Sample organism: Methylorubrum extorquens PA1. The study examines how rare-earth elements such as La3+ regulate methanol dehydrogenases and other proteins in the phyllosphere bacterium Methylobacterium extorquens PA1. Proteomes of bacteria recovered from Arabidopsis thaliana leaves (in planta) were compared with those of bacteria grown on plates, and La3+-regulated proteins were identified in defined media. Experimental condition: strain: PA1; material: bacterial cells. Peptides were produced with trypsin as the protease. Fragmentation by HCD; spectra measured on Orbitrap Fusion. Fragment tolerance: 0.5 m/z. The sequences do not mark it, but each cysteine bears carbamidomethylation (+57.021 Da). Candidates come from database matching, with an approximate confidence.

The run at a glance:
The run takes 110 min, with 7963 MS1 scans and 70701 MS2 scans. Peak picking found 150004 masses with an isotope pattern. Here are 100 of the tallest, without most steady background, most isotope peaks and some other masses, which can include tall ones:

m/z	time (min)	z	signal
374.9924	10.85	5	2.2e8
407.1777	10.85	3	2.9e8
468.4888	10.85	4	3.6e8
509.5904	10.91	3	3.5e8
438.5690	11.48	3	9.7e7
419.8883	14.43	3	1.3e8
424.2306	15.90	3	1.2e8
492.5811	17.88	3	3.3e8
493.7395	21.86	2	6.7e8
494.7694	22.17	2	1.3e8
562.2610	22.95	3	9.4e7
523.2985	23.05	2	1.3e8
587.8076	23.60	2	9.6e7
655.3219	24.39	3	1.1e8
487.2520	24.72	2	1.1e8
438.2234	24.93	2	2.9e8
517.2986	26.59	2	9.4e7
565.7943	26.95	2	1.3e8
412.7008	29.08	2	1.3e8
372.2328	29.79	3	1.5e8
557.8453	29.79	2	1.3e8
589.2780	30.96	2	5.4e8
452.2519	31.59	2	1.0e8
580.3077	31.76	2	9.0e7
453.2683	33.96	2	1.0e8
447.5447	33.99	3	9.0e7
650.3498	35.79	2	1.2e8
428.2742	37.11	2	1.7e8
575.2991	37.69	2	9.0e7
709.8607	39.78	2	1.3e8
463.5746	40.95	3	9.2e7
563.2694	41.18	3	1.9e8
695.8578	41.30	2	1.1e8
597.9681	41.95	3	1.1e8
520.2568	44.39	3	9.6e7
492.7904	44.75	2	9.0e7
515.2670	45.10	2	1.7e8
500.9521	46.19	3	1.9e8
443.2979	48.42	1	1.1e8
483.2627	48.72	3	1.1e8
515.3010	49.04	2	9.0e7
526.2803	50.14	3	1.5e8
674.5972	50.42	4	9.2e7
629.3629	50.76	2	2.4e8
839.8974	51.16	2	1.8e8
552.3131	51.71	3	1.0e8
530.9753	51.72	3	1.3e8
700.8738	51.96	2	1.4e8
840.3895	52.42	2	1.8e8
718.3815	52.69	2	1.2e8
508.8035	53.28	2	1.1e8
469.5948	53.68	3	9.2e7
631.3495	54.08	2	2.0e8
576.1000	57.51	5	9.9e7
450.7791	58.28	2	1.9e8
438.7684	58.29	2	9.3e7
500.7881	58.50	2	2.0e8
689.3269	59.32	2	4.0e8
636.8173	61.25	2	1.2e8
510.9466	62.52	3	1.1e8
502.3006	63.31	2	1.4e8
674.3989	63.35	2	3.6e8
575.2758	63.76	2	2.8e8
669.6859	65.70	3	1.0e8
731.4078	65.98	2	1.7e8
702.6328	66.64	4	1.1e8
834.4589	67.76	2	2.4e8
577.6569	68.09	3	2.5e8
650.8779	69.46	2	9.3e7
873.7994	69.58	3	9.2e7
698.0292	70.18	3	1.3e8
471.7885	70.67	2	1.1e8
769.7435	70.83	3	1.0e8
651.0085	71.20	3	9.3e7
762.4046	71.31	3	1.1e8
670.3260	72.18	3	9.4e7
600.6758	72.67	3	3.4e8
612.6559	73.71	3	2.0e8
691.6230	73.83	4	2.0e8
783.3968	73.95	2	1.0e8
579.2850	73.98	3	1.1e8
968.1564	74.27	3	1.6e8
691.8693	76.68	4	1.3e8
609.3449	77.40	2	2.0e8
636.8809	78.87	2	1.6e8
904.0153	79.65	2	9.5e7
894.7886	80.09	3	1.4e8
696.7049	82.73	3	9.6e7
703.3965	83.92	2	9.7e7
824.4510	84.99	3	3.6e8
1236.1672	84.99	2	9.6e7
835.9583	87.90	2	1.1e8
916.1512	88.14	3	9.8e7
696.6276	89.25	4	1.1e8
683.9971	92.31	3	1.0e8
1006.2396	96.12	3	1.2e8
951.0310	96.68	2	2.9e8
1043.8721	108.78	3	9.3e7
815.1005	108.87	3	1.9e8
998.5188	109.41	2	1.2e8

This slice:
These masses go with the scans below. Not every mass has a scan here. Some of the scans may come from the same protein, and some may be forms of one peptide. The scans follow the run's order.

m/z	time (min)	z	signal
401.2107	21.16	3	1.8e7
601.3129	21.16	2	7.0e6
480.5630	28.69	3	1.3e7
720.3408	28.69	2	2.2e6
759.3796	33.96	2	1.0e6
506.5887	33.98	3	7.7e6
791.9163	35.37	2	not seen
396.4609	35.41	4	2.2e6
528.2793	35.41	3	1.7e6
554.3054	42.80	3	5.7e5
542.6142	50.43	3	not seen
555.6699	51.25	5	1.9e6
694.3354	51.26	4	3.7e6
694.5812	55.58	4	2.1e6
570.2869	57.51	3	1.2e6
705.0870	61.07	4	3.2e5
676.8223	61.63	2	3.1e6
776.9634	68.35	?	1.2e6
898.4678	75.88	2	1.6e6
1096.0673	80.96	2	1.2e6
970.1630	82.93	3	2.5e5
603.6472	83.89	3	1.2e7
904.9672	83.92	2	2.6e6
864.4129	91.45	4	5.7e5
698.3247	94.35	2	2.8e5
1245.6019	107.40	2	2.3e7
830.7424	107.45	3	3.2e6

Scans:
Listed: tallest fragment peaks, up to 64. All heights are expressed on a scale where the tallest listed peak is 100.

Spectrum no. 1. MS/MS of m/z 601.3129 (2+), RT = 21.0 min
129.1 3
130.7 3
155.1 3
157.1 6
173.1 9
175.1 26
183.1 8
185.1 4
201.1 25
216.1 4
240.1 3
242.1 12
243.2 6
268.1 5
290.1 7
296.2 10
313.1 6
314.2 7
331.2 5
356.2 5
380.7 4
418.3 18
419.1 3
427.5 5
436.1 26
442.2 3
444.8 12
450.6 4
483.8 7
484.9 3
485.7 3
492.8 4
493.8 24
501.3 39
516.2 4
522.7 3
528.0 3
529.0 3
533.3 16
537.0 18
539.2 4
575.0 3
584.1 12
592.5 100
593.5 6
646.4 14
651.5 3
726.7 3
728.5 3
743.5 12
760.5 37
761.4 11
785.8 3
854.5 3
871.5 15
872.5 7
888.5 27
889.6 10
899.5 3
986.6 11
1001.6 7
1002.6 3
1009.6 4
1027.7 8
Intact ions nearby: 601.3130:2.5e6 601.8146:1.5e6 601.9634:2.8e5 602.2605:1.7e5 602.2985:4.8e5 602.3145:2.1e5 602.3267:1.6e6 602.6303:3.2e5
Matches:
1) EALQNLDKDR, firm
From: Glutamine synthetase (glnA, A0A1S1P5A7, Methylorubrum extorquens)
Peak annotations:
129.1 3 <?>
130.7 3 <?>
155.1 3 <?>
157.1 6 <y1-H2O>
173.1 9 <a2>
175.1 26 <y1>
183.1 8 <b2-H2O>
185.1 4 <?>
201.1 25 <b2>
216.1 4 <?>
240.1 3 <?>
242.1 12 <?>
243.2 6 <?>
268.1 5 <?>
290.1 7 <y2>
296.2 10 <b3-H2O>
313.1 6 <?>
314.2 7 <b3>
331.2 5 <?>
356.2 5 <?>
380.7 4 <?>
418.3 18 <y3>
419.1 3 <y3 iso1>
427.5 5 <?>
436.1 26 <?>
442.2 3 <b4>
444.8 12 <y7++>
450.6 4 <?>
483.8 7 <?>
484.9 3 <?>
485.7 3 <?>
492.8 4 <?>
493.8 24 <?>
501.3 39 <y8++>
516.2 4 <y4-NH3>
522.7 3 <?>
528.0 3 <?>
529.0 3 <?>
533.3 16 <y4>
537.0 18 <y9++>
539.2 4 <b5-NH3>
575.0 3 <?>
584.1 12 <?>
592.5 100 <parent-H2O++>
593.5 6 <?>
646.4 14 <y5>
651.5 3 <?>
726.7 3 <?>
728.5 3 <?>
743.5 12 <y6-NH3>
760.5 37 <y6>
761.4 11 <y6 iso1>
785.8 3 <?>
854.5 3 <?>
871.5 15 <y7-NH3>
872.5 7 <y7-NH3 iso1>
888.5 27 <y7>
889.6 10 <y7 iso1>
899.5 3 <?>
986.6 11 <?>
1001.6 7 <y8>
1002.6 3 <y8 iso1>
1009.6 4 <b9-H2O>
1027.7 8 <b9>

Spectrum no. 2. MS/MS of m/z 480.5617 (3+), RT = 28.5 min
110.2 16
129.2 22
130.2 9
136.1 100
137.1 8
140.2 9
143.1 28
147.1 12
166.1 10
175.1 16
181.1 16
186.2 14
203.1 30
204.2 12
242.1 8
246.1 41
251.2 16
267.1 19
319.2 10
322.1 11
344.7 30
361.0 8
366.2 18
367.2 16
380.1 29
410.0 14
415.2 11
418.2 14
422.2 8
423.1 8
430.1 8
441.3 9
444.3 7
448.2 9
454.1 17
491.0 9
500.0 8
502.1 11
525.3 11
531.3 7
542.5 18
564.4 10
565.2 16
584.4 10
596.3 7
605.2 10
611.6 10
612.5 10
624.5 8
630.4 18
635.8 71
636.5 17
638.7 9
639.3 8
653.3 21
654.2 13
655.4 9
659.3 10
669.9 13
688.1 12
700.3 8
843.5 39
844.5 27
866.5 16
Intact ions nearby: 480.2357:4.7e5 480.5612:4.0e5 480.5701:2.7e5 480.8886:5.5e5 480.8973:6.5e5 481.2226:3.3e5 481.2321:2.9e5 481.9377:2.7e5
Matches:
1) YCIHNVAQSYGK, firm
From: Glutamine synthetase (glnA, A0A1S1P5A7, Methylorubrum extorquens)
Peak annotations:
110.2 16 <Imm-H>
129.2 22 <?>
130.2 9 <?>
136.1 100 <Imm-Y>
137.1 8 <?>
140.2 9 <?>
143.1 28 <?>
147.1 12 <y1>
166.1 10 <?>
175.1 16 <?>
181.1 16 <?>
186.2 14 <?>
203.1 30 <?>
204.2 12 <?>
242.1 8 <?>
246.1 41 <?>
251.2 16 <?>
267.1 19 <?>
319.2 10 <?>
322.1 11 <?>
344.7 30 <b5++>
361.0 8 <?>
366.2 18 <?>
367.2 16 <?>
380.1 29 <?>
410.0 14 <?>
415.2 11 <?>
418.2 14 <?>
422.2 8 <?>
423.1 8 <?>
430.1 8 <b7++>
441.3 9 <?>
444.3 7 <?>
448.2 9 <?>
454.1 17 <y4>
491.0 9 <?>
500.0 8 <?>
502.1 11 <y9++>
525.3 11 <?>
531.3 7 <?>
542.5 18 <?>
564.4 10 <?>
565.2 16 <y5-NH3>
584.4 10 <?>
596.3 7 <?>
605.2 10 <?>
611.6 10 <?>
612.5 10 <?>
624.5 8 <?>
630.4 18 <?>
635.8 71 <?>
636.5 17 <?>
638.7 9 <?>
639.3 8 <?>
653.3 21 <y6>
654.2 13 <?>
655.4 9 <?>
659.3 10 <?>
669.9 13 <?>
688.1 12 <b5>
700.3 8 <?>
843.5 39 <?>
844.5 27 <?>
866.5 16 <y8>

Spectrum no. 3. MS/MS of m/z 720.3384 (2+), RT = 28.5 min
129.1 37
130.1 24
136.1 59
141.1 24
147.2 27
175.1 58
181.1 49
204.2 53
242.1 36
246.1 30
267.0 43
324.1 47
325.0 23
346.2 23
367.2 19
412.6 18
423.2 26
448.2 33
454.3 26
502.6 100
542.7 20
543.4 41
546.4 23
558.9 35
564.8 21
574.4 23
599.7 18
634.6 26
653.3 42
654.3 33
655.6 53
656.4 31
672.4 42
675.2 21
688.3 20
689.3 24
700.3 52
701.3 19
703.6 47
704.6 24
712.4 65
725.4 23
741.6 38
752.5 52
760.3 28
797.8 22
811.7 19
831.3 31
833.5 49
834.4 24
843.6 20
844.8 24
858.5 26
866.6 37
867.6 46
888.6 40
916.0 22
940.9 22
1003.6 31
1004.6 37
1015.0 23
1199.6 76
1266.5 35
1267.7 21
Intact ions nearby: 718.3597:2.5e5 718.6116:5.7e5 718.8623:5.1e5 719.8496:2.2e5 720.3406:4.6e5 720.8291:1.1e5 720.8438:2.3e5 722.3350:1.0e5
The same neutral mass as scan 2, in a different charge state and at about the same time. Recurring here: that scan's b5, y1, y4, y6, y8 and y9++.
Matches:
1) YCIHNVAQSYGK, firm
From: Glutamine synthetase (glnA, A0A1S1P5A7, Methylorubrum extorquens)
Peak annotations:
129.1 37 <y1-H2O>
130.1 24 <?>
136.1 59 <?>
141.1 24 <?>
147.2 27 <y1>
175.1 58 <?>
181.1 49 <?>
204.2 53 <y2>
242.1 36 <?>
246.1 30 <?>
267.0 43 <?>
324.1 47 <b2>
325.0 23 <?>
346.2 23 <?>
367.2 19 <y3>
412.6 18 <?>
423.2 26 <?>
448.2 33 <?>
454.3 26 <y4>
502.6 100 <y9++>
542.7 20 <?>
543.4 41 <?>
546.4 23 <a4>
558.9 35 <y10++>
564.8 21 <?>
574.4 23 <b4>
599.7 18 <?>
634.6 26 <?>
653.3 42 <y6>
654.3 33 <?>
655.6 53 <?>
656.4 31 <?>
672.4 42 <?>
675.2 21 <?>
688.3 20 <b5>
689.3 24 <?>
700.3 52 <?>
701.3 19 <?>
703.6 47 <?>
704.6 24 <?>
712.4 65 <?>
725.4 23 <?>
741.6 38 <?>
752.5 52 <y7>
760.3 28 <?>
797.8 22 <?>
811.7 19 <?>
831.3 31 <?>
833.5 49 <?>
834.4 24 <?>
843.6 20 <?>
844.8 24 <?>
858.5 26 <b7>
866.6 37 <y8>
867.6 46 <?>
888.6 40 <?>
916.0 22 <?>
940.9 22 <?>
1003.6 31 <y9>
1004.6 37 <?>
1015.0 23 <?>
1199.6 76 <?>
1266.5 35 <?>
1267.7 21 <?>

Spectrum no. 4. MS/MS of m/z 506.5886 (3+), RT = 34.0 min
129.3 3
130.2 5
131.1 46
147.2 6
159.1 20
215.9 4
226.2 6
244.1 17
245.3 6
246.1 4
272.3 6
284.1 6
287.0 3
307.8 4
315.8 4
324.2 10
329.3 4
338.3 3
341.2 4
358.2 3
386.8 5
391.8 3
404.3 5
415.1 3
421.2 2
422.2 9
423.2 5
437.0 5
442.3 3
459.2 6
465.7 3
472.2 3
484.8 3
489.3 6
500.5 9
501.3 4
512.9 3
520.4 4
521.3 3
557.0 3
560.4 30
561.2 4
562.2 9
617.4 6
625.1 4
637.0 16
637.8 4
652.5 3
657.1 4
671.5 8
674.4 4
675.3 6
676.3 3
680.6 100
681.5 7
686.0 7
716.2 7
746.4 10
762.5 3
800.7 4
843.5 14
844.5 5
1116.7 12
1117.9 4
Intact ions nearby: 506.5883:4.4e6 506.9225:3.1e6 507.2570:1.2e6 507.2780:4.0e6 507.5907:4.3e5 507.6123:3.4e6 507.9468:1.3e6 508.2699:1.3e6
Matches:
1) SASCRIPWTTNPK, firm
From: Glutamine synthetase (glnA, A0A1S1P5A7, Methylorubrum extorquens)
Peak annotations:
129.3 3 <?>
130.2 5 <?>
131.1 46 <a2>
147.2 6 <y1>
159.1 20 <?>
215.9 4 <?>
226.2 6 <y2-H2O>
244.1 17 <y2>
245.3 6 <?>
246.1 4 <?>
272.3 6 <?>
284.1 6 <?>
287.0 3 <?>
307.8 4 <?>
315.8 4 <?>
324.2 10 <?>
329.3 4 <?>
338.3 3 <b6++>
341.2 4 <?>
358.2 3 <y3>
386.8 5 <b7++>
391.8 3 <?>
404.3 5 <?>
415.1 3 <?>
421.2 2 <?>
422.2 9 <y7++>
423.2 5 <?>
437.0 5 <?>
442.3 3 <?>
459.2 6 <y4>
465.7 3 <?>
472.2 3 <?>
484.8 3 <?>
489.3 6 <?>
500.5 9 <parent-H2O+++>
501.3 4 <?>
512.9 3 <?>
520.4 4 <?>
521.3 3 <?>
557.0 3 <y9++>
560.4 30 <y5>
561.2 4 <y5 iso1>
562.2 9 <b5>
617.4 6 <?>
625.1 4 <?>
637.0 16 <y10++>
637.8 4 <?>
652.5 3 <?>
657.1 4 <?>
671.5 8 <y11-H2O++>
674.4 4 <?>
675.3 6 <b6>
676.3 3 <b6 iso1>
680.6 100 <y11++>
681.5 7 <?>
686.0 7 <?>
716.2 7 <?>
746.4 10 <y6>
762.5 3 <?>
800.7 4 <?>
843.5 14 <y7>
844.5 5 <y7 iso1>
1116.7 12 <?>
1117.9 4 <?>

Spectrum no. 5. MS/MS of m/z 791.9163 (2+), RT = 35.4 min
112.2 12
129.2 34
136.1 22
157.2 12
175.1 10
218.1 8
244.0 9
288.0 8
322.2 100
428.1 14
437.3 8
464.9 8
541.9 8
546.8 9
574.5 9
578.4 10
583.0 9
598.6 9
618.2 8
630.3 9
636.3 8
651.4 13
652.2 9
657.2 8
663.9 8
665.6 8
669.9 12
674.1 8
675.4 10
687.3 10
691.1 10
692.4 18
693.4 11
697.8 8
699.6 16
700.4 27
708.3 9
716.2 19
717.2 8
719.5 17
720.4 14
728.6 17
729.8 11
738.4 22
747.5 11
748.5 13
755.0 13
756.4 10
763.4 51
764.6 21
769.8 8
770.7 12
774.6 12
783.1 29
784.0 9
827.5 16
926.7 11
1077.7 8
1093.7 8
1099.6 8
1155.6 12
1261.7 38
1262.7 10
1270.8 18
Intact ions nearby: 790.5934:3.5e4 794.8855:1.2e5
Matches:
1) AIKDNDVKYVDFR, firm
From: Glutamine synthetase (glnA, A0A1S1P5A7, Methylorubrum extorquens)
Peak annotations:
112.2 12 <?>
129.2 34 <?>
136.1 22 <Imm-Y>
157.2 12 <a2 or y1-H2O>
175.1 10 <y1>
218.1 8 <?>
244.0 9 <?>
288.0 8 <?>
322.2 100 <y2>
428.1 14 <b4>
437.3 8 <y3>
464.9 8 <?>
541.9 8 <?>
546.8 9 <?>
574.5 9 <?>
578.4 10 <y9++>
583.0 9 <?>
598.6 9 <?>
618.2 8 <?>
630.3 9 <?>
636.3 8 <?>
651.4 13 <?>
652.2 9 <?>
657.2 8 <?>
663.9 8 <?>
665.6 8 <?>
669.9 12 <?>
674.1 8 <?>
675.4 10 <?>
687.3 10 <?>
691.1 10 <?>
692.4 18 <?>
693.4 11 <?>
697.8 8 <?>
699.6 16 <y5>
700.4 27 <?>
708.3 9 <?>
716.2 19 <?>
717.2 8 <?>
719.5 17 <?>
720.4 14 <?>
728.6 17 <?>
729.8 11 <?>
738.4 22 <b7-H2O>
747.5 11 <?>
748.5 13 <?>
755.0 13 <?>
756.4 10 <b7>
763.4 51 <?>
764.6 21 <?>
769.8 8 <?>
770.7 12 <?>
774.6 12 <?>
783.1 29 <parent-H2O++>
784.0 9 <?>
827.5 16 <y6>
926.7 11 <y7>
1077.7 8 <?>
1093.7 8 <?>
1099.6 8 <?>
1155.6 12 <y9>
1261.7 38 <b11>
1262.7 10 <b11 iso1>
1270.8 18 <y10>

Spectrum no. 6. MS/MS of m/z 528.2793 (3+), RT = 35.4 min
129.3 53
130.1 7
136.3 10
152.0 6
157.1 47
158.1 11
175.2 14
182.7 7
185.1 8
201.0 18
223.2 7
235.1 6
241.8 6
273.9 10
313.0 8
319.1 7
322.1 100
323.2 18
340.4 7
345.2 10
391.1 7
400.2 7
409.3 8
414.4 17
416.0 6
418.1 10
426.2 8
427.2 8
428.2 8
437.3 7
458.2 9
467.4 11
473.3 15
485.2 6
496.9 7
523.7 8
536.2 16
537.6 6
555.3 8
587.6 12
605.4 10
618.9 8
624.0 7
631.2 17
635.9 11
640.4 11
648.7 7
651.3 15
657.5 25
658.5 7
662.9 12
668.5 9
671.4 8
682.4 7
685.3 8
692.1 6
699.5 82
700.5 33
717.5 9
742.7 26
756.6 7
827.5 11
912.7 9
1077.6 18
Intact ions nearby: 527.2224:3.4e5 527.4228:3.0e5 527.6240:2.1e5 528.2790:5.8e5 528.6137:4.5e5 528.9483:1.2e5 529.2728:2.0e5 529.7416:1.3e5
The same neutral mass as scan 5, at another charge and at about the same time. Recurring here: scan 5's y1, y2, y3, y5 and y6.
Matches:
1) AIKDNDVKYVDFR, firm
From: Glutamine synthetase (glnA, A0A1S1P5A7, Methylorubrum extorquens)
Peak annotations:
129.3 53 <?>
130.1 7 <?>
136.3 10 <Imm-Y>
152.0 6 <?>
157.1 47 <?>
158.1 11 <?>
175.2 14 <y1>
182.7 7 <?>
185.1 8 <b2>
201.0 18 <?>
223.2 7 <?>
235.1 6 <?>
241.8 6 <?>
273.9 10 <?>
313.0 8 <?>
319.1 7 <?>
322.1 100 <y2>
323.2 18 <?>
340.4 7 <?>
345.2 10 <?>
391.1 7 <?>
400.2 7 <?>
409.3 8 <?>
414.4 17 <y6++>
416.0 6 <?>
418.1 10 <?>
426.2 8 <?>
427.2 8 <?>
428.2 8 <?>
437.3 7 <y3>
458.2 9 <?>
467.4 11 <?>
473.3 15 <?>
485.2 6 <?>
496.9 7 <?>
523.7 8 <?>
536.2 16 <y4>
537.6 6 <?>
555.3 8 <?>
587.6 12 <?>
605.4 10 <?>
618.9 8 <?>
624.0 7 <?>
631.2 17 <b11++>
635.9 11 <y10++>
640.4 11 <?>
648.7 7 <?>
651.3 15 <?>
657.5 25 <b6>
658.5 7 <b6 iso1>
662.9 12 <?>
668.5 9 <?>
671.4 8 <?>
682.4 7 <y5-NH3>
685.3 8 <?>
692.1 6 <?>
699.5 82 <y5>
700.5 33 <y5 iso1>
717.5 9 <?>
742.7 26 <?>
756.6 7 <?>
827.5 11 <y6>
912.7 9 <?>
1077.6 18 <?>

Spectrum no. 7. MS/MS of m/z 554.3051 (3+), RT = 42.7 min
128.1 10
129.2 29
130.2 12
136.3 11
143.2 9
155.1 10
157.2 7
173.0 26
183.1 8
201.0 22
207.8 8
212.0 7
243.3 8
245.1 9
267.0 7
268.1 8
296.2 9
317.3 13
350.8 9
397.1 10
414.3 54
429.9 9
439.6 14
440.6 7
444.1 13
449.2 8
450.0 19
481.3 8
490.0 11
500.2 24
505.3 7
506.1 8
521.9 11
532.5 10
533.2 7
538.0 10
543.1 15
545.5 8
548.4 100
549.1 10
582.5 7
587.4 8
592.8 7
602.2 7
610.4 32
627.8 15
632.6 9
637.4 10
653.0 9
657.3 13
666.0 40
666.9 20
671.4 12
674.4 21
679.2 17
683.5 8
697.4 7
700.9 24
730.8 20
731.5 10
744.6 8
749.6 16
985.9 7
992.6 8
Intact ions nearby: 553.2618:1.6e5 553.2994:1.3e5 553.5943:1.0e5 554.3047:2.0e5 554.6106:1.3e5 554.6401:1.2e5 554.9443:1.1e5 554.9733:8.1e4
Compared with scan 1, this peptide measures about 459.28 Da heavier. The peaks in common include scan 1's b2. Moved by the same mass, divided by the ion's charge: scan 1's y4 to 992.6 (y8 here), y7++ to 674.4 (y11++ here), y8++ to 730.8 (y12++ here).
Matches:
1) EALQNLDKDRAFLK, firm
From: Glutamine synthetase (glnA, A0A1S1P5A7, Methylorubrum extorquens)
Peak annotations:
128.1 10 <?>
129.2 29 <y1-H2O>
130.2 12 <?>
136.3 11 <?>
143.2 9 <?>
155.1 10 <?>
157.2 7 <?>
173.0 26 <a2>
183.1 8 <b2-H2O>
201.0 22 <b2>
207.8 8 <?>
212.0 7 <?>
243.3 8 <y2-NH3>
245.1 9 <?>
267.0 7 <?>
268.1 8 <?>
296.2 9 <b3-H2O>
317.3 13 <?>
350.8 9 <?>
397.1 10 <?>
414.3 54 <a4>
429.9 9 <?>
439.6 14 <y7++>
440.6 7 <?>
444.1 13 <?>
449.2 8 <?>
450.0 19 <?>
481.3 8 <?>
490.0 11 <?>
500.2 24 <?>
505.3 7 <?>
506.1 8 <?>
521.9 11 <?>
532.5 10 <?>
533.2 7 <?>
538.0 10 <?>
543.1 15 <?>
545.5 8 <?>
548.4 100 <parent-H2O+++>
549.1 10 <?>
582.5 7 <?>
587.4 8 <?>
592.8 7 <?>
602.2 7 <?>
610.4 32 <y10++>
627.8 15 <b11++>
632.6 9 <?>
637.4 10 <?>
653.0 9 <?>
657.3 13 <?>
666.0 40 <?>
666.9 20 <?>
671.4 12 <?>
674.4 21 <y11++>
679.2 17 <?>
683.5 8 <?>
697.4 7 <?>
700.9 24 <?>
730.8 20 <y12++>
731.5 10 <?>
744.6 8 <?>
749.6 16 <y6 or b13-NH3++>
985.9 7 <?>
992.6 8 <y8>

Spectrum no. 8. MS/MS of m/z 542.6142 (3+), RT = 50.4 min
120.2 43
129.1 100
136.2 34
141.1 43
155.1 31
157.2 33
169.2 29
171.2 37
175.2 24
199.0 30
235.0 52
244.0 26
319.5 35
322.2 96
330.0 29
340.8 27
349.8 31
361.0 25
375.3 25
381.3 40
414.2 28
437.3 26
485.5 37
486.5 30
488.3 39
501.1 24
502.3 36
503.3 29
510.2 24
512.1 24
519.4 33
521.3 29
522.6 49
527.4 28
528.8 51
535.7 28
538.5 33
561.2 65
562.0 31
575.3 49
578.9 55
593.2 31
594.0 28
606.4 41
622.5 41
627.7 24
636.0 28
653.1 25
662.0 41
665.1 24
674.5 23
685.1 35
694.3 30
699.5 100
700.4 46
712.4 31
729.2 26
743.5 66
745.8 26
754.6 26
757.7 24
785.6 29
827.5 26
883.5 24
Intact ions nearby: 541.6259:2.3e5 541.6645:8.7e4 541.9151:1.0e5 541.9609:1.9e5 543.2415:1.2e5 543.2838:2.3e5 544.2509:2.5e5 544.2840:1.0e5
Against scan 5, this peptide measures about 43.00 Da heavier. Shared peaks include scan 5's y1, y2, y3, y5 and y6.
Matches:
1) [+43.0058]-AIKDNDVKYVDFR, fair
From: Glutamine synthetase (glnA, A0A1S1P5A7, Methylorubrum extorquens), if the peptide is right
Peak annotations:
120.2 43 <Imm-F>
129.1 100 <?>
136.2 34 <Imm-Y>
141.1 43 <?>
155.1 31 <?>
157.2 33 <y1-H2O>
169.2 29 <?>
171.2 37 <?>
175.2 24 <y1>
199.0 30 <?>
235.0 52 <?>
244.0 26 <?>
319.5 35 <?>
322.2 96 <y2>
330.0 29 <?>
340.8 27 <?>
349.8 31 <?>
361.0 25 <?>
375.3 25 <?>
381.3 40 <?>
414.2 28 <y6++>
437.3 26 <y3>
485.5 37 <?>
486.5 30 <?>
488.3 39 <?>
501.1 24 <?>
502.3 36 <?>
503.3 29 <?>
510.2 24 <?>
512.1 24 <?>
519.4 33 <?>
521.3 29 <y8++>
522.6 49 <?>
527.4 28 <?>
528.8 51 <?>
535.7 28 <?>
538.5 33 <?>
561.2 65 <?>
562.0 31 <?>
575.3 49 <?>
578.9 55 <?>
593.2 31 <?>
594.0 28 <?>
606.4 41 <?>
622.5 41 <?>
627.7 24 <?>
636.0 28 <y10++>
653.1 25 <b11++>
662.0 41 <?>
665.1 24 <?>
674.5 23 <?>
685.1 35 <?>
694.3 30 <?>
699.5 100 <y5>
700.4 46 <?>
712.4 31 <?>
729.2 26 <?>
743.5 66 <?>
745.8 26 <?>
754.6 26 <?>
757.7 24 <?>
785.6 29 <?>
827.5 26 <y6>
883.5 24 <?>

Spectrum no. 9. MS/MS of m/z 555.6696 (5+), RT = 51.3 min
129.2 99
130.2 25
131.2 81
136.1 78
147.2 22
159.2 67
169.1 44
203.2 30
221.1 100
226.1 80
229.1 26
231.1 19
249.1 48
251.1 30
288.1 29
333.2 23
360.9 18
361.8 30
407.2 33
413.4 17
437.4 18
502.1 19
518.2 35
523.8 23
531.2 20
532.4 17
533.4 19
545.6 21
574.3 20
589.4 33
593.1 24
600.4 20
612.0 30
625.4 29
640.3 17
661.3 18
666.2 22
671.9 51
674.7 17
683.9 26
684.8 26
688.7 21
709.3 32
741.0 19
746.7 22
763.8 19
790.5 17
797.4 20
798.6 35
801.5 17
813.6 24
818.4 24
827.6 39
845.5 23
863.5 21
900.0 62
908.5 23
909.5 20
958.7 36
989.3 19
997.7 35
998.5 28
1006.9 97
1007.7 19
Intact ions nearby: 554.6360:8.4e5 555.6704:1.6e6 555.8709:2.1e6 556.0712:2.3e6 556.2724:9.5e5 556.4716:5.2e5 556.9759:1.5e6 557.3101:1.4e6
Matches:
1) SATFMPKPVYGDNGSGMHVHQSIWK, firm
From: Glutamine synthetase (glnA, A0A1S1P5A7, Methylorubrum extorquens)
Peak annotations:
129.2 99 <y1-H2O>
130.2 25 <?>
131.2 81 <a2>
136.1 78 <Imm-Y>
147.2 22 <y1>
159.2 67 <?>
169.1 44 <?>
203.2 30 <?>
221.1 100 <?>
226.1 80 <?>
229.1 26 <?>
231.1 19 <?>
249.1 48 <?>
251.1 30 <?>
288.1 29 <?>
333.2 23 <y2>
360.9 18 <?>
361.8 30 <?>
407.2 33 <b4>
413.4 17 <?>
437.4 18 <?>
502.1 19 <?>
518.2 35 <?>
523.8 23 <?>
531.2 20 <?>
532.4 17 <?>
533.4 19 <y4>
545.6 21 <?>
574.3 20 <?>
589.4 33 <?>
593.1 24 <?>
600.4 20 <?>
612.0 30 <y10++>
625.4 29 <?>
640.3 17 <?>
661.3 18 <y5>
666.2 22 <?>
671.9 51 <?>
674.7 17 <?>
683.9 26 <y12++>
684.8 26 <?>
688.7 21 <?>
709.3 32 <?>
741.0 19 <y13++>
746.7 22 <?>
763.8 19 <?>
790.5 17 <?>
797.4 20 <?>
798.6 35 <y6 or y14++>
801.5 17 <?>
813.6 24 <?>
818.4 24 <?>
827.6 39 <?>
845.5 23 <?>
863.5 21 <?>
900.0 62 <?>
908.5 23 <y16++>
909.5 20 <?>
958.7 36 <?>
989.3 19 <b19++>
997.7 35 <?>
998.5 28 <?>
1006.9 97 <y18++>
1007.7 19 <?>

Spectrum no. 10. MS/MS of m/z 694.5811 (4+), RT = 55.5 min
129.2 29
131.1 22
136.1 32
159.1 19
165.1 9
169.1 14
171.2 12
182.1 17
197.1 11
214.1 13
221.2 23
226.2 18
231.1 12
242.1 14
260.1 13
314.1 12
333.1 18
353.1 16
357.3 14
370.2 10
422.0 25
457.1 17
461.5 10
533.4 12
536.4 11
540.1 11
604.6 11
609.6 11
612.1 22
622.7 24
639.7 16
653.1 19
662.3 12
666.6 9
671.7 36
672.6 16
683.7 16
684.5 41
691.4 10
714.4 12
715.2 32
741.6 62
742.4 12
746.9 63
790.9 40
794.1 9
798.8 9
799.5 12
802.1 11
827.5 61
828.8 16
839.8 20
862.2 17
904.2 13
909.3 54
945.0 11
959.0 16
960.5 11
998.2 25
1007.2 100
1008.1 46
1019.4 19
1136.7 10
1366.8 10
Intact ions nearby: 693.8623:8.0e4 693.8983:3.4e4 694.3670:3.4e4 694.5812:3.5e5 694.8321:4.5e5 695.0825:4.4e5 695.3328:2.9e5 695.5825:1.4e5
Against scan 9, this peptide measures about 0.98 Da heavier. The peaks in common include scan 9's y2, y4 and y18++.
Matches:
1) SATFMPKPVYGDNGSGMHVHQ[+0.9840]SIWK, fair
2) SATFMPKPVYGDN[+0.9840]GSGMHVHQSIWK, speculative
Positional isomers that this scan does not fully resolve.
From: Glutamine synthetase (glnA, A0A1S1P5A7, Methylorubrum extorquens)
Peak annotations under the best match:
129.2 29 <y1-H2O>
131.1 22 <a2>
136.1 32 <Imm-Y>
159.1 19 <?>
165.1 9 <?>
169.1 14 <?>
171.2 12 <?>
182.1 17 <?>
197.1 11 <?>
214.1 13 <?>
221.2 23 <?>
226.2 18 <?>
231.1 12 <?>
242.1 14 <b3-H2O>
260.1 13 <b3>
314.1 12 <?>
333.1 18 <y2>
353.1 16 <?>
357.3 14 <?>
370.2 10 <?>
422.0 25 <?>
457.1 17 <?>
461.5 10 <?>
533.4 12 <y4>
536.4 11 <?>
540.1 11 <?>
604.6 11 <?>
609.6 11 <?>
612.1 22 <?>
622.7 24 <?>
639.7 16 <?>
653.1 19 <?>
662.3 12 <y5>
666.6 9 <?>
671.7 36 <y18+++>
672.6 16 <?>
683.7 16 <?>
684.5 41 <y12++>
691.4 10 <?>
714.4 12 <?>
715.2 32 <?>
741.6 62 <y13++>
742.4 12 <?>
746.9 63 <y20+++>
790.9 40 <y21+++>
794.1 9 <?>
798.8 9 <y14++>
799.5 12 <y6>
802.1 11 <?>
827.5 61 <y15++>
828.8 16 <?>
839.8 20 <?>
862.2 17 <?>
904.2 13 <?>
909.3 54 <y16++>
945.0 11 <?>
959.0 16 <?>
960.5 11 <?>
998.2 25 <?>
1007.2 100 <y18++>
1008.1 46 <?>
1019.4 19 <?>
1136.7 10 <?>
1366.8 10 <?>

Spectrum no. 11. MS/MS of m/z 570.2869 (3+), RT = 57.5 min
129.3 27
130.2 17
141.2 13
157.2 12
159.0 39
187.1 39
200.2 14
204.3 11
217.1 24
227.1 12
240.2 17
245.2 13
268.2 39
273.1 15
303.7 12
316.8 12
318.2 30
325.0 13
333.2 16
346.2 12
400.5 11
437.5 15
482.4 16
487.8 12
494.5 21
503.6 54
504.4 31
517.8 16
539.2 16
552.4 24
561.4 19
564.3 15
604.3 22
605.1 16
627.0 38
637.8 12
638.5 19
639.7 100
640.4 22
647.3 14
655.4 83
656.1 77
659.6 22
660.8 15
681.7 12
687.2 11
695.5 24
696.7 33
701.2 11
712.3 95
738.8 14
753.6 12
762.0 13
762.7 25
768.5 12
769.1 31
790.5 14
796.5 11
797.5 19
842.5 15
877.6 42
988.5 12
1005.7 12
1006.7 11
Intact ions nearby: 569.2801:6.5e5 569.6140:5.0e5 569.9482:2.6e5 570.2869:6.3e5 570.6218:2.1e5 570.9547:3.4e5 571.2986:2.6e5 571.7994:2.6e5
Matches:
1) GEMLAAMQSMGVKVEK, firm
From: Glutamine synthetase (glnA, A0A1S1P5A7, Methylorubrum extorquens)
Peak annotations:
129.3 27 <?>
130.2 17 <?>
141.2 13 <?>
157.2 12 <?>
159.0 39 <a2>
187.1 39 <b2>
200.2 14 <?>
204.3 11 <?>
217.1 24 <?>
227.1 12 <?>
240.2 17 <?>
245.2 13 <?>
268.2 39 <?>
273.1 15 <?>
303.7 12 <?>
316.8 12 <?>
318.2 30 <b3>
325.0 13 <?>
333.2 16 <?>
346.2 12 <?>
400.5 11 <?>
437.5 15 <?>
482.4 16 <?>
487.8 12 <?>
494.5 21 <?>
503.6 54 <y9++ or y4>
504.4 31 <?>
517.8 16 <?>
539.2 16 <?>
552.4 24 <?>
561.4 19 <?>
564.3 15 <?>
604.3 22 <?>
605.1 16 <?>
627.0 38 <?>
637.8 12 <?>
638.5 19 <?>
639.7 100 <y12++>
640.4 22 <?>
647.3 14 <?>
655.4 83 <?>
656.1 77 <?>
659.6 22 <y6>
660.8 15 <?>
681.7 12 <?>
687.2 11 <?>
695.5 24 <?>
696.7 33 <y13++>
701.2 11 <?>
712.3 95 <?>
738.8 14 <?>
753.6 12 <?>
762.0 13 <y14++>
762.7 25 <?>
768.5 12 <?>
769.1 31 <?>
790.5 14 <y7>
796.5 11 <?>
797.5 19 <?>
842.5 15 <?>
877.6 42 <y8>
988.5 12 <?>
1005.7 12 <y9>
1006.7 11 <?>

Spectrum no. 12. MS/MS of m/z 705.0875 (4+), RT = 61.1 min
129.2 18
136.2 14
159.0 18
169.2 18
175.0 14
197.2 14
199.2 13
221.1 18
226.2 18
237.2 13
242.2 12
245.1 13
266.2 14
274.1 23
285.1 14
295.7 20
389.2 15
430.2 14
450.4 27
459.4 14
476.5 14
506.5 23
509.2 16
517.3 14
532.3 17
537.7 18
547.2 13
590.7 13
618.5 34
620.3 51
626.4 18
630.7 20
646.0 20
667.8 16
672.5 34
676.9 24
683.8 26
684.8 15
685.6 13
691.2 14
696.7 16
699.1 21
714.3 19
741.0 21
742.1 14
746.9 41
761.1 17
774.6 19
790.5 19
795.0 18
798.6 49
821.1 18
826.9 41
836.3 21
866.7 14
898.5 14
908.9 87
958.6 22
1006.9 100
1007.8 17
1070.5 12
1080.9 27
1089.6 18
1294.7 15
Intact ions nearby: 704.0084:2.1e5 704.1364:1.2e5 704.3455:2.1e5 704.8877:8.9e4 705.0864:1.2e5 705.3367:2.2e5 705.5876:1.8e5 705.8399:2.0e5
Matches: unassigned

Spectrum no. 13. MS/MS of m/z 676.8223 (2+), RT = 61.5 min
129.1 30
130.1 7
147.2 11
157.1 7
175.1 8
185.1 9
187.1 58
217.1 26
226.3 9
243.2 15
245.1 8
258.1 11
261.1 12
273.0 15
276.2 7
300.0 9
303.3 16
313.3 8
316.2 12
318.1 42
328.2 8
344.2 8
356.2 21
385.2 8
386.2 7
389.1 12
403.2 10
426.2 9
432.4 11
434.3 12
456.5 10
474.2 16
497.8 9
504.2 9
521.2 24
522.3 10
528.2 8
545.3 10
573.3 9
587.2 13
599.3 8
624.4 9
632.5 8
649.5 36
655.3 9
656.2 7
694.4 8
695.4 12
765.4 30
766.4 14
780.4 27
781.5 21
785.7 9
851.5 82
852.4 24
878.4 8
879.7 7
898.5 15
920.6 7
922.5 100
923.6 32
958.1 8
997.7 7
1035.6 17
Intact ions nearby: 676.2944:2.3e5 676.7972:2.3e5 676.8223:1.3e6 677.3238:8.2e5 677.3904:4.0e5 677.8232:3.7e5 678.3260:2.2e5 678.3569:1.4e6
Relative to scan 11, this peptide measures about 356.21 Da lighter. Shared peaks include that scan's b2 and b3. Moved by the same mass: scan 11's y6 to 303.3 (y3 here), y7 to 434.3 (y4 here), y8 to 521.2 (y5 here), y9 to 649.5 (y6 here).
Matches:
1) GEMLAAMQSMGVK, firm
From: Glutamine synthetase (glnA, A0A1S1P5A7, Methylorubrum extorquens)
Peak annotations:
129.1 30 <y1-H2O>
130.1 7 <?>
147.2 11 <y1>
157.1 7 <?>
175.1 8 <?>
185.1 9 <?>
187.1 58 <b2>
217.1 26 <?>
226.3 9 <?>
243.2 15 <?>
245.1 8 <?>
258.1 11 <?>
261.1 12 <?>
273.0 15 <?>
276.2 7 <?>
300.0 9 <?>
303.3 16 <y3>
313.3 8 <?>
316.2 12 <?>
318.1 42 <b3>
328.2 8 <?>
344.2 8 <?>
356.2 21 <?>
385.2 8 <?>
386.2 7 <?>
389.1 12 <?>
403.2 10 <a4>
426.2 9 <?>
432.4 11 <?>
434.3 12 <y4>
456.5 10 <?>
474.2 16 <a5>
497.8 9 <?>
504.2 9 <?>
521.2 24 <y5>
522.3 10 <y5 iso1>
528.2 8 <?>
545.3 10 <?>
573.3 9 <b6>
587.2 13 <?>
599.3 8 <?>
624.4 9 <?>
632.5 8 <?>
649.5 36 <y6>
655.3 9 <?>
656.2 7 <?>
694.4 8 <?>
695.4 12 <?>
765.4 30 <?>
766.4 14 <?>
780.4 27 <y7>
781.5 21 <?>
785.7 9 <?>
851.5 82 <y8>
852.4 24 <y8 iso1>
878.4 8 <?>
879.7 7 <?>
898.5 15 <?>
920.6 7 <?>
922.5 100 <y9>
923.6 32 <y9 iso1>
958.1 8 <?>
997.7 7 <?>
1035.6 17 <y10>

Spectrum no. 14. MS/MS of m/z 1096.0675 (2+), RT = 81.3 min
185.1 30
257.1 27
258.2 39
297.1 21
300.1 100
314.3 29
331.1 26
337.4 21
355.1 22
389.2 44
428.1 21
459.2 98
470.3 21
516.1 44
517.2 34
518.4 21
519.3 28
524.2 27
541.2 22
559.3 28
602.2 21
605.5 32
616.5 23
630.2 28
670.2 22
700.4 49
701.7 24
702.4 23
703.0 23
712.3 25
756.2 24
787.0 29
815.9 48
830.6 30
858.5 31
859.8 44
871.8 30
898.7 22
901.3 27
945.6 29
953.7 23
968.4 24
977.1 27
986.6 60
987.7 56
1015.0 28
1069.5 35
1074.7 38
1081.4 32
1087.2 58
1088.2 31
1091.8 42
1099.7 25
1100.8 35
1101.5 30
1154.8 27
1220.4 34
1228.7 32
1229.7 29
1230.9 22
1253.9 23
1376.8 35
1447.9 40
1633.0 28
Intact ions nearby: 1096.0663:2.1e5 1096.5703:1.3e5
Matches:
1) LDAMQANAFEIQSAQIALQK via the M+1 peak, good
From: DUF305 domain-containing protein (BK022_10350, A0A1S1P4X6, Methylorubrum extorquens)
Peak annotations:
185.1 30 <?>
257.1 27 <y2-H2O>
258.2 39 <y2-NH3>
297.1 21 <?>
300.1 100 <b3>
314.3 29 <?>
331.1 26 <?>
337.4 21 <?>
355.1 22 <?>
389.2 44 <?>
428.1 21 <?>
459.2 98 <y4>
470.3 21 <?>
516.1 44 <?>
517.2 34 <?>
518.4 21 <?>
519.3 28 <?>
524.2 27 <?>
541.2 22 <b5-H2O>
559.3 28 <b5>
602.2 21 <a6>
605.5 32 <?>
616.5 23 <?>
630.2 28 <b6>
670.2 22 <?>
700.4 49 <y6>
701.7 24 <?>
702.4 23 <?>
703.0 23 <?>
712.3 25 <?>
756.2 24 <?>
787.0 29 <?>
815.9 48 <?>
830.6 30 <?>
858.5 31 <y8>
859.8 44 <?>
871.8 30 <?>
898.7 22 <?>
901.3 27 <?>
945.6 29 <b9-NH3>
953.7 23 <?>
968.4 24 <?>
977.1 27 <?>
986.6 60 <y9>
987.7 56 <?>
1015.0 28 <?>
1069.5 35 <?>
1074.7 38 <?>
1081.4 32 <?>
1087.2 58 <?>
1088.2 31 <?>
1091.8 42 <?>
1099.7 25 <y10>
1100.8 35 <?>
1101.5 30 <?>
1154.8 27 <?>
1220.4 34 <?>
1228.7 32 <y11>
1229.7 29 <y11 iso1>
1230.9 22 <?>
1253.9 23 <?>
1376.8 35 <?>
1447.9 40 <?>
1633.0 28 <?>

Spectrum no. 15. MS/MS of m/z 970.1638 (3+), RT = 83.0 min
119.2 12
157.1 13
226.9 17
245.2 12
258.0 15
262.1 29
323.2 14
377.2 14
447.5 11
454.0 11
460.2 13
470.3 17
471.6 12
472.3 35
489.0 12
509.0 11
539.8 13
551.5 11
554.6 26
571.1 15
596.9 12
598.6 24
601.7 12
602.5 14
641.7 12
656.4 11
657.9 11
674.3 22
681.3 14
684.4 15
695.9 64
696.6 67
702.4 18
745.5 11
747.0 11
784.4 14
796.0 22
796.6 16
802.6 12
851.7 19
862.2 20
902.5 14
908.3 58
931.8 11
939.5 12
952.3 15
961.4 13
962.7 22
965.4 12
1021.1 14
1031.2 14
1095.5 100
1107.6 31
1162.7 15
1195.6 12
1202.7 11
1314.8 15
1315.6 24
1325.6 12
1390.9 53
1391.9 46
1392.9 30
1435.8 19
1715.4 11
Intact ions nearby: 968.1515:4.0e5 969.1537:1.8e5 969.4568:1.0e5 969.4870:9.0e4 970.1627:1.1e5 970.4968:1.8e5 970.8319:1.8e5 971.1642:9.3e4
Matches:
1) TCDETIELVEQTVPVSPASHGLVLASR, good
From: BioF2-like acetyltransferase domain-containing protein (TK0001_4395, A0A2N9AUJ3, Methylorubrum extorquens)
Peak annotations:
119.2 12 <?>
157.1 13 <y1-H2O>
226.9 17 <?>
245.2 12 <?>
258.0 15 <?>
262.1 29 <y2 or b2>
323.2 14 <?>
377.2 14 <b3>
447.5 11 <?>
454.0 11 <?>
460.2 13 <?>
470.3 17 <y9++>
471.6 12 <?>
472.3 35 <?>
489.0 12 <?>
509.0 11 <?>
539.8 13 <?>
551.5 11 <?>
554.6 26 <y11++>
571.1 15 <?>
596.9 12 <?>
598.6 24 <?>
601.7 12 <?>
602.5 14 <?>
641.7 12 <?>
656.4 11 <?>
657.9 11 <?>
674.3 22 <?>
681.3 14 <?>
684.4 15 <?>
695.9 64 <y14++>
696.6 67 <?>
702.4 18 <b6-H2O>
745.5 11 <y15++>
747.0 11 <?>
784.4 14 <?>
796.0 22 <y16++>
796.6 16 <?>
802.6 12 <?>
851.7 19 <?>
862.2 20 <?>
902.5 14 <?>
908.3 58 <?>
931.8 11 <?>
939.5 12 <y9>
952.3 15 <?>
961.4 13 <?>
962.7 22 <?>
965.4 12 <?>
1021.1 14 <?>
1031.2 14 <?>
1095.5 100 <y21++>
1107.6 31 <y11>
1162.7 15 <?>
1195.6 12 <?>
1202.7 11 <?>
1314.8 15 <?>
1315.6 24 <?>
1325.6 12 <?>
1390.9 53 <y14>
1391.9 46 <y14 iso1>
1392.9 30 <?>
1435.8 19 <?>
1715.4 11 <?>

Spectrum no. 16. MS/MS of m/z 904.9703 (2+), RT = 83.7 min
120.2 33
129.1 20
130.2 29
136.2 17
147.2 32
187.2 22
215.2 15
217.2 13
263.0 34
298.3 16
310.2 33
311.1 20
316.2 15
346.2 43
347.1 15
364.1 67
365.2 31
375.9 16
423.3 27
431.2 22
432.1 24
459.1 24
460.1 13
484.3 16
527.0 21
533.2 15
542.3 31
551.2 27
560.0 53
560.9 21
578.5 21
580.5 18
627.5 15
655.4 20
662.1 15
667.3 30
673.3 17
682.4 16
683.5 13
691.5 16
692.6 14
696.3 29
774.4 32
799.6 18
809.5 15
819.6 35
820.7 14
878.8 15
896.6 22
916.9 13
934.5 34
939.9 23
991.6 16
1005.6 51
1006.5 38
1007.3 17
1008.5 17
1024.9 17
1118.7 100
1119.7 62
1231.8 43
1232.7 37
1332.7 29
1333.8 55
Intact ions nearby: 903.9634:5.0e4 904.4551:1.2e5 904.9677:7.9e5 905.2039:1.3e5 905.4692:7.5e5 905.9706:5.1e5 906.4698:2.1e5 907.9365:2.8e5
Matches:
1) FDTLTLLADHMQIYK, firm
From: Glutamine synthetase (glnA, A0A1S1P5A7, Methylorubrum extorquens)
Peak annotations:
120.2 33 <?>
129.1 20 <y1-H2O>
130.2 29 <y1-NH3>
136.2 17 <Imm-Y>
147.2 32 <y1>
187.2 22 <?>
215.2 15 <?>
217.2 13 <?>
263.0 34 <b2>
298.3 16 <?>
310.2 33 <y2>
311.1 20 <?>
316.2 15 <?>
346.2 43 <b3-H2O>
347.1 15 <?>
364.1 67 <b3>
365.2 31 <?>
375.9 16 <?>
423.3 27 <y3>
431.2 22 <?>
432.1 24 <?>
459.1 24 <?>
460.1 13 <?>
484.3 16 <?>
527.0 21 <?>
533.2 15 <y4-H2O>
542.3 31 <?>
551.2 27 <y4>
560.0 53 <y9++>
560.9 21 <?>
578.5 21 <b5>
580.5 18 <?>
627.5 15 <?>
655.4 20 <?>
662.1 15 <?>
667.3 30 <?>
673.3 17 <b6-H2O>
682.4 16 <y5>
683.5 13 <?>
691.5 16 <b6>
692.6 14 <?>
696.3 29 <?>
774.4 32 <y13++>
799.6 18 <?>
809.5 15 <?>
819.6 35 <y6>
820.7 14 <y6 iso1>
878.8 15 <?>
896.6 22 <?>
916.9 13 <?>
934.5 34 <y7>
939.9 23 <?>
991.6 16 <?>
1005.6 51 <y8>
1006.5 38 <y8 iso1>
1007.3 17 <?>
1008.5 17 <?>
1024.9 17 <?>
1118.7 100 <y9>
1119.7 62 <y9 iso1>
1231.8 43 <y10>
1232.7 37 <y10 iso1>
1332.7 29 <y11>
1333.8 55 <?>

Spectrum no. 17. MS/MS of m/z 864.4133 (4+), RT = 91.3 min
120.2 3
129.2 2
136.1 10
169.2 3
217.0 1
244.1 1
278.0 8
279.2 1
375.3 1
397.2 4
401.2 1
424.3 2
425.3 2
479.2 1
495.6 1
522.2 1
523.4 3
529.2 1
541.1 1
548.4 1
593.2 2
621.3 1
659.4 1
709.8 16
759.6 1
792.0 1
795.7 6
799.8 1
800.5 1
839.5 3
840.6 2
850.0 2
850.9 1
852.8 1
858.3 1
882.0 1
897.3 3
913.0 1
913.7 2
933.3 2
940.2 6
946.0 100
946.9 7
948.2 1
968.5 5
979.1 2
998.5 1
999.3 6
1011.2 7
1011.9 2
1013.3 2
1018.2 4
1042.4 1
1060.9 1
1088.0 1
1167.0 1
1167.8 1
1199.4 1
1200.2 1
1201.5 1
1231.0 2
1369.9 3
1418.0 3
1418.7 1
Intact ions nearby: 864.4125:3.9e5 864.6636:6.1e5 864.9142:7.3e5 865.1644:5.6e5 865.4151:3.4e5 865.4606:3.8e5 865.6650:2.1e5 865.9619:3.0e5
Matches:
1) GGYFPVPPQDSAQDMRGEMLAAMQSMGVKVEK, good
From: Glutamine synthetase (glnA, A0A1S1P5A7, Methylorubrum extorquens)
Peak annotations:
120.2 3 <Imm-F>
129.2 2 <?>
136.1 10 <Imm-Y>
169.2 3 <?>
217.0 1 <?>
244.1 1 <?>
278.0 8 <b3>
279.2 1 <?>
375.3 1 <?>
397.2 4 <a4>
401.2 1 <?>
424.3 2 <?>
425.3 2 <?>
479.2 1 <?>
495.6 1 <?>
522.2 1 <?>
523.4 3 <?>
529.2 1 <?>
541.1 1 <?>
548.4 1 <?>
593.2 2 <a6>
621.3 1 <?>
659.4 1 <?>
709.8 16 <?>
759.6 1 <?>
792.0 1 <?>
795.7 6 <?>
799.8 1 <?>
800.5 1 <?>
839.5 3 <?>
840.6 2 <?>
850.0 2 <?>
850.9 1 <?>
852.8 1 <?>
858.3 1 <?>
882.0 1 <?>
897.3 3 <?>
913.0 1 <?>
913.7 2 <?>
933.3 2 <?>
940.2 6 <?>
946.0 100 <?>
946.9 7 <?>
948.2 1 <?>
968.5 5 <?>
979.1 2 <?>
998.5 1 <?>
999.3 6 <?>
1011.2 7 <?>
1011.9 2 <?>
1013.3 2 <?>
1018.2 4 <?>
1042.4 1 <?>
1060.9 1 <?>
1088.0 1 <?>
1167.0 1 <?>
1167.8 1 <?>
1199.4 1 <?>
1200.2 1 <?>
1201.5 1 <?>
1231.0 2 <?>
1369.9 3 <?>
1418.0 3 <?>
1418.7 1 <?>

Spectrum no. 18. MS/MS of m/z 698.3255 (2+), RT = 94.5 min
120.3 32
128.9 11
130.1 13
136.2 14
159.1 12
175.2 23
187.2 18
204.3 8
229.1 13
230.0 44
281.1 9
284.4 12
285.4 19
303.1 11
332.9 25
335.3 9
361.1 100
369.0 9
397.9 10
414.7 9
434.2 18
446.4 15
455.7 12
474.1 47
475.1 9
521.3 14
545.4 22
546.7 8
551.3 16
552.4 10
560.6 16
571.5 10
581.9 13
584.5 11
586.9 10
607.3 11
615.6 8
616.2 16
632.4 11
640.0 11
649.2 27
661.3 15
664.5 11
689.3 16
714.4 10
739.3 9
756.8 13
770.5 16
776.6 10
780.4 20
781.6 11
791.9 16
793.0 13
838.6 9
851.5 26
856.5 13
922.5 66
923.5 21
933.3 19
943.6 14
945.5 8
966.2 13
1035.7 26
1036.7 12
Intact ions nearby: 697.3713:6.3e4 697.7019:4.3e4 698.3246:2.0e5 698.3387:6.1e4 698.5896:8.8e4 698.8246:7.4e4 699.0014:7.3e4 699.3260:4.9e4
Relative to scan 13, this peptide measures about 43.01 Da heavier. Recurring here: scan 13's y3, y4, y5, y6, y7, y8, y9 and y10. Moved by the same mass: that scan's b2 to 230.0, b3 to 361.1, b6 to 616.2.
Matches:
1) [+43.0058]-GEMLAAMQSMGVK, good
From: Glutamine synthetase (glnA, A0A1S1P5A7, Methylorubrum extorquens)
Peak annotations:
120.3 32 <?>
128.9 11 <?>
130.1 13 <y1-NH3>
136.2 14 <?>
159.1 12 <?>
175.2 23 <?>
187.2 18 <?>
204.3 8 <?>
229.1 13 <y2-NH3>
230.0 44 <b2>
281.1 9 <?>
284.4 12 <?>
285.4 19 <?>
303.1 11 <y3>
332.9 25 <?>
335.3 9 <?>
361.1 100 <b3>
369.0 9 <?>
397.9 10 <?>
414.7 9 <?>
434.2 18 <y4>
446.4 15 <?>
455.7 12 <?>
474.1 47 <b4>
475.1 9 <b4 iso1>
521.3 14 <y5>
545.4 22 <?>
546.7 8 <?>
551.3 16 <?>
552.4 10 <?>
560.6 16 <?>
571.5 10 <?>
581.9 13 <?>
584.5 11 <?>
586.9 10 <?>
607.3 11 <?>
615.6 8 <?>
616.2 16 <b6>
632.4 11 <?>
640.0 11 <?>
649.2 27 <y6>
661.3 15 <?>
664.5 11 <?>
689.3 16 <parent-H2O++>
714.4 10 <?>
739.3 9 <?>
756.8 13 <?>
770.5 16 <?>
776.6 10 <?>
780.4 20 <y7>
781.6 11 <y7 iso1>
791.9 16 <?>
793.0 13 <?>
838.6 9 <?>
851.5 26 <y8>
856.5 13 <?>
922.5 66 <y9>
923.5 21 <y9 iso1>
933.3 19 <?>
943.6 14 <?>
945.5 8 <?>
966.2 13 <?>
1035.7 26 <y10>
1036.7 12 <y10 iso1>

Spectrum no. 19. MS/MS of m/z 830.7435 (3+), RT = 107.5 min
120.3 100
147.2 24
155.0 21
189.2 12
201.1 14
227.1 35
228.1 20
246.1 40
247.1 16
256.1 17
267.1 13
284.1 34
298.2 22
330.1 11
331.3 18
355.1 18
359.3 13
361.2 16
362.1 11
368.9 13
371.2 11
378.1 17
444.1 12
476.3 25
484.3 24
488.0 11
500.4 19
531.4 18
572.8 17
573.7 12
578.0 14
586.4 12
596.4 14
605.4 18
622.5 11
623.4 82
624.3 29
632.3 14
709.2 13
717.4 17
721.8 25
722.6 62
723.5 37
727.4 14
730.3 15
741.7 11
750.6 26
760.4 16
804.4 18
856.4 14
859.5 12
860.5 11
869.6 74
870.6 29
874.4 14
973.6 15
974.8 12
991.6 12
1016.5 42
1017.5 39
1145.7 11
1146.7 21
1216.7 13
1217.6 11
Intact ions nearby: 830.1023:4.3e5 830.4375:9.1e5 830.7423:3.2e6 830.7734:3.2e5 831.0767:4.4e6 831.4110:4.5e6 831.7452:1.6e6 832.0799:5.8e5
Matches:
1) STGIGDTIFVGPEAEFFVFDDVK, firm
From: Glutamine synthetase (glnA, A0A1S1P5A7, Methylorubrum extorquens)
Peak annotations:
120.3 100 <Imm-F>
147.2 24 <y1>
155.0 21 <?>
189.2 12 <b2>
201.1 14 <?>
227.1 35 <?>
228.1 20 <?>
246.1 40 <y2 or b3>
247.1 16 <?>
256.1 17 <?>
267.1 13 <?>
284.1 34 <?>
298.2 22 <?>
330.1 11 <?>
331.3 18 <?>
355.1 18 <?>
359.3 13 <b4>
361.2 16 <y3>
362.1 11 <?>
368.9 13 <?>
371.2 11 <?>
378.1 17 <?>
444.1 12 <?>
476.3 25 <y4>
484.3 24 <?>
488.0 11 <?>
500.4 19 <?>
531.4 18 <b6>
572.8 17 <?>
573.7 12 <?>
578.0 14 <?>
586.4 12 <?>
596.4 14 <?>
605.4 18 <y5-H2O>
622.5 11 <?>
623.4 82 <y5>
624.3 29 <y5 iso1>
632.3 14 <b7>
709.2 13 <?>
717.4 17 <a8>
721.8 25 <y12++>
722.6 62 <y6>
723.5 37 <y6 iso1>
727.4 14 <b8-H2O>
730.3 15 <?>
741.7 11 <?>
750.6 26 <y13++>
760.4 16 <?>
804.4 18 <?>
856.4 14 <?>
859.5 12 <?>
860.5 11 <?>
869.6 74 <y7>
870.6 29 <y7 iso1>
874.4 14 <?>
973.6 15 <b10-H2O>
974.8 12 <?>
991.6 12 <b10>
1016.5 42 <y8>
1017.5 39 <?>
1145.7 11 <b12 or y9>
1146.7 21 <?>
1216.7 13 <y10>
1217.6 11 <y10 iso1>

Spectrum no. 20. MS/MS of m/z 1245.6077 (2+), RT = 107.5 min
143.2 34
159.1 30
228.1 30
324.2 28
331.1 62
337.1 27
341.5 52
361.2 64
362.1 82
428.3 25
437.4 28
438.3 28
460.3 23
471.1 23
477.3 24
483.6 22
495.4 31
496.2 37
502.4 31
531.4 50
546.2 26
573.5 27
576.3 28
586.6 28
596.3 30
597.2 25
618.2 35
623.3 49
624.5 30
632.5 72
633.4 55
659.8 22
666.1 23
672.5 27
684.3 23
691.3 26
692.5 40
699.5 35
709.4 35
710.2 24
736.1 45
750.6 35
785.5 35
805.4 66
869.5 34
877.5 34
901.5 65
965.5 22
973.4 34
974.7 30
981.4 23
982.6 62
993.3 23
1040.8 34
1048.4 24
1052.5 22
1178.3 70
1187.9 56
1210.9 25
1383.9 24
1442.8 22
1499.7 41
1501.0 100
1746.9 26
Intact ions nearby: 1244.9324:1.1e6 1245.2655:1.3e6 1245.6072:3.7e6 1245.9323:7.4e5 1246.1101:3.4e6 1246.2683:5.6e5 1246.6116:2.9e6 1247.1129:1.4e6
Same neutral mass as scan 19, at another charge and at about the same time. Shared peaks include that scan's b6, b7, y3, y5, y7 and y13++.
Matches:
1) STGIGDTIFVGPEAEFFVFDDVK, good
From: Glutamine synthetase (glnA, A0A1S1P5A7, Methylorubrum extorquens)
Peak annotations:
143.2 34 <?>
159.1 30 <?>
228.1 30 <b3-H2O or y2-H2O>
324.2 28 <?>
331.1 62 <?>
337.1 27 <?>
341.5 52 <?>
361.2 64 <y3>
362.1 82 <?>
428.3 25 <?>
437.4 28 <?>
438.3 28 <?>
460.3 23 <?>
471.1 23 <?>
477.3 24 <?>
483.6 22 <?>
495.4 31 <?>
496.2 37 <?>
502.4 31 <?>
531.4 50 <b6>
546.2 26 <?>
573.5 27 <?>
576.3 28 <?>
586.6 28 <?>
596.3 30 <?>
597.2 25 <?>
618.2 35 <?>
623.3 49 <y5>
624.5 30 <?>
632.5 72 <b7>
633.4 55 <?>
659.8 22 <?>
666.1 23 <?>
672.5 27 <?>
684.3 23 <?>
691.3 26 <?>
692.5 40 <?>
699.5 35 <?>
709.4 35 <?>
710.2 24 <?>
736.1 45 <?>
750.6 35 <y13++>
785.5 35 <?>
805.4 66 <?>
869.5 34 <y7>
877.5 34 <?>
901.5 65 <?>
965.5 22 <?>
973.4 34 <b10-H2O>
974.7 30 <?>
981.4 23 <?>
982.6 62 <?>
993.3 23 <?>
1040.8 34 <?>
1048.4 24 <b11>
1052.5 22 <?>
1178.3 70 <?>
1187.9 56 <?>
1210.9 25 <?>
1383.9 24 <?>
1442.8 22 <y12>
1499.7 41 <y13>
1501.0 100 <?>
1746.9 26 <?>

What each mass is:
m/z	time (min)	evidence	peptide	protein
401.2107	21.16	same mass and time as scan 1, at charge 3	EALQNLDKDR	glnA
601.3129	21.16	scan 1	EALQNLDKDR	glnA
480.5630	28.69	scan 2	YCIHNVAQSYGK	glnA
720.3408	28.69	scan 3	YCIHNVAQSYGK	glnA
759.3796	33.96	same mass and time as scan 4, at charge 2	SASCRIPWTTNPK	glnA
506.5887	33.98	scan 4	SASCRIPWTTNPK	glnA
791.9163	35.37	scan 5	AIKDNDVKYVDFR	glnA
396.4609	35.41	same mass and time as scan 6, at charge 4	AIKDNDVKYVDFR	glnA
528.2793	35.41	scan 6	AIKDNDVKYVDFR	glnA
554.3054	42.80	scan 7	EALQNLDKDRAFLK	glnA
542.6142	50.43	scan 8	[+43.0058]-AIKDNDVKYVDFR (uncertain)	glnA, if the peptide is right
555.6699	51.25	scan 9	SATFMPKPVYGDNGSGMHVHQSIWK	glnA
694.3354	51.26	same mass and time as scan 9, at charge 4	SATFMPKPVYGDNGSGMHVHQSIWK	glnA
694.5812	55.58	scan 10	SATFMPKPVYGDNGSGMHVHQ[+0.9840]SIWK (site uncertain)	glnA
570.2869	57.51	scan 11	GEMLAAMQSMGVKVEK	glnA
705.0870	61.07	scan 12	unknown	-
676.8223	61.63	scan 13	GEMLAAMQSMGVK	glnA
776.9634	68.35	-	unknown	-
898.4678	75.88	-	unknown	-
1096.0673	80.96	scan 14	LDAMQANAFEIQSAQIALQK via the M+1 peak	DUF305 domain-containing protein (A0A1S1P4X6)
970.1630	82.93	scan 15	TCDETIELVEQTVPVSPASHGLVLASR	BioF2-like acetyltransferase domain-containing protein (A0A2N9AUJ3)
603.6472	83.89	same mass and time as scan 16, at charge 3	FDTLTLLADHMQIYK	glnA
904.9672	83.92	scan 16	FDTLTLLADHMQIYK	glnA
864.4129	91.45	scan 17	GGYFPVPPQDSAQDMRGEMLAAMQSMGVKVEK	glnA
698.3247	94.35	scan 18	[+43.0058]-GEMLAAMQSMGVK	glnA
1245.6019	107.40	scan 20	STGIGDTIFVGPEAEFFVFDDVK	glnA
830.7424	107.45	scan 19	STGIGDTIFVGPEAEFFVFDDVK	glnA

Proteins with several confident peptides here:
- Scans 1, 2, 3, 4, 5, 6, 7, 9, 10, 11, 13, 16, 17, 18, 19 and 20: 11 peptides of Glutamine synthetase (glnA, A0A1S1P5A7, Methylorubrum extorquens). These scans cover residues 10-22, 119-141, 179-210, 226-277, 341-353 and 417-430 of its 469 residues. Scan 8 may belong here too.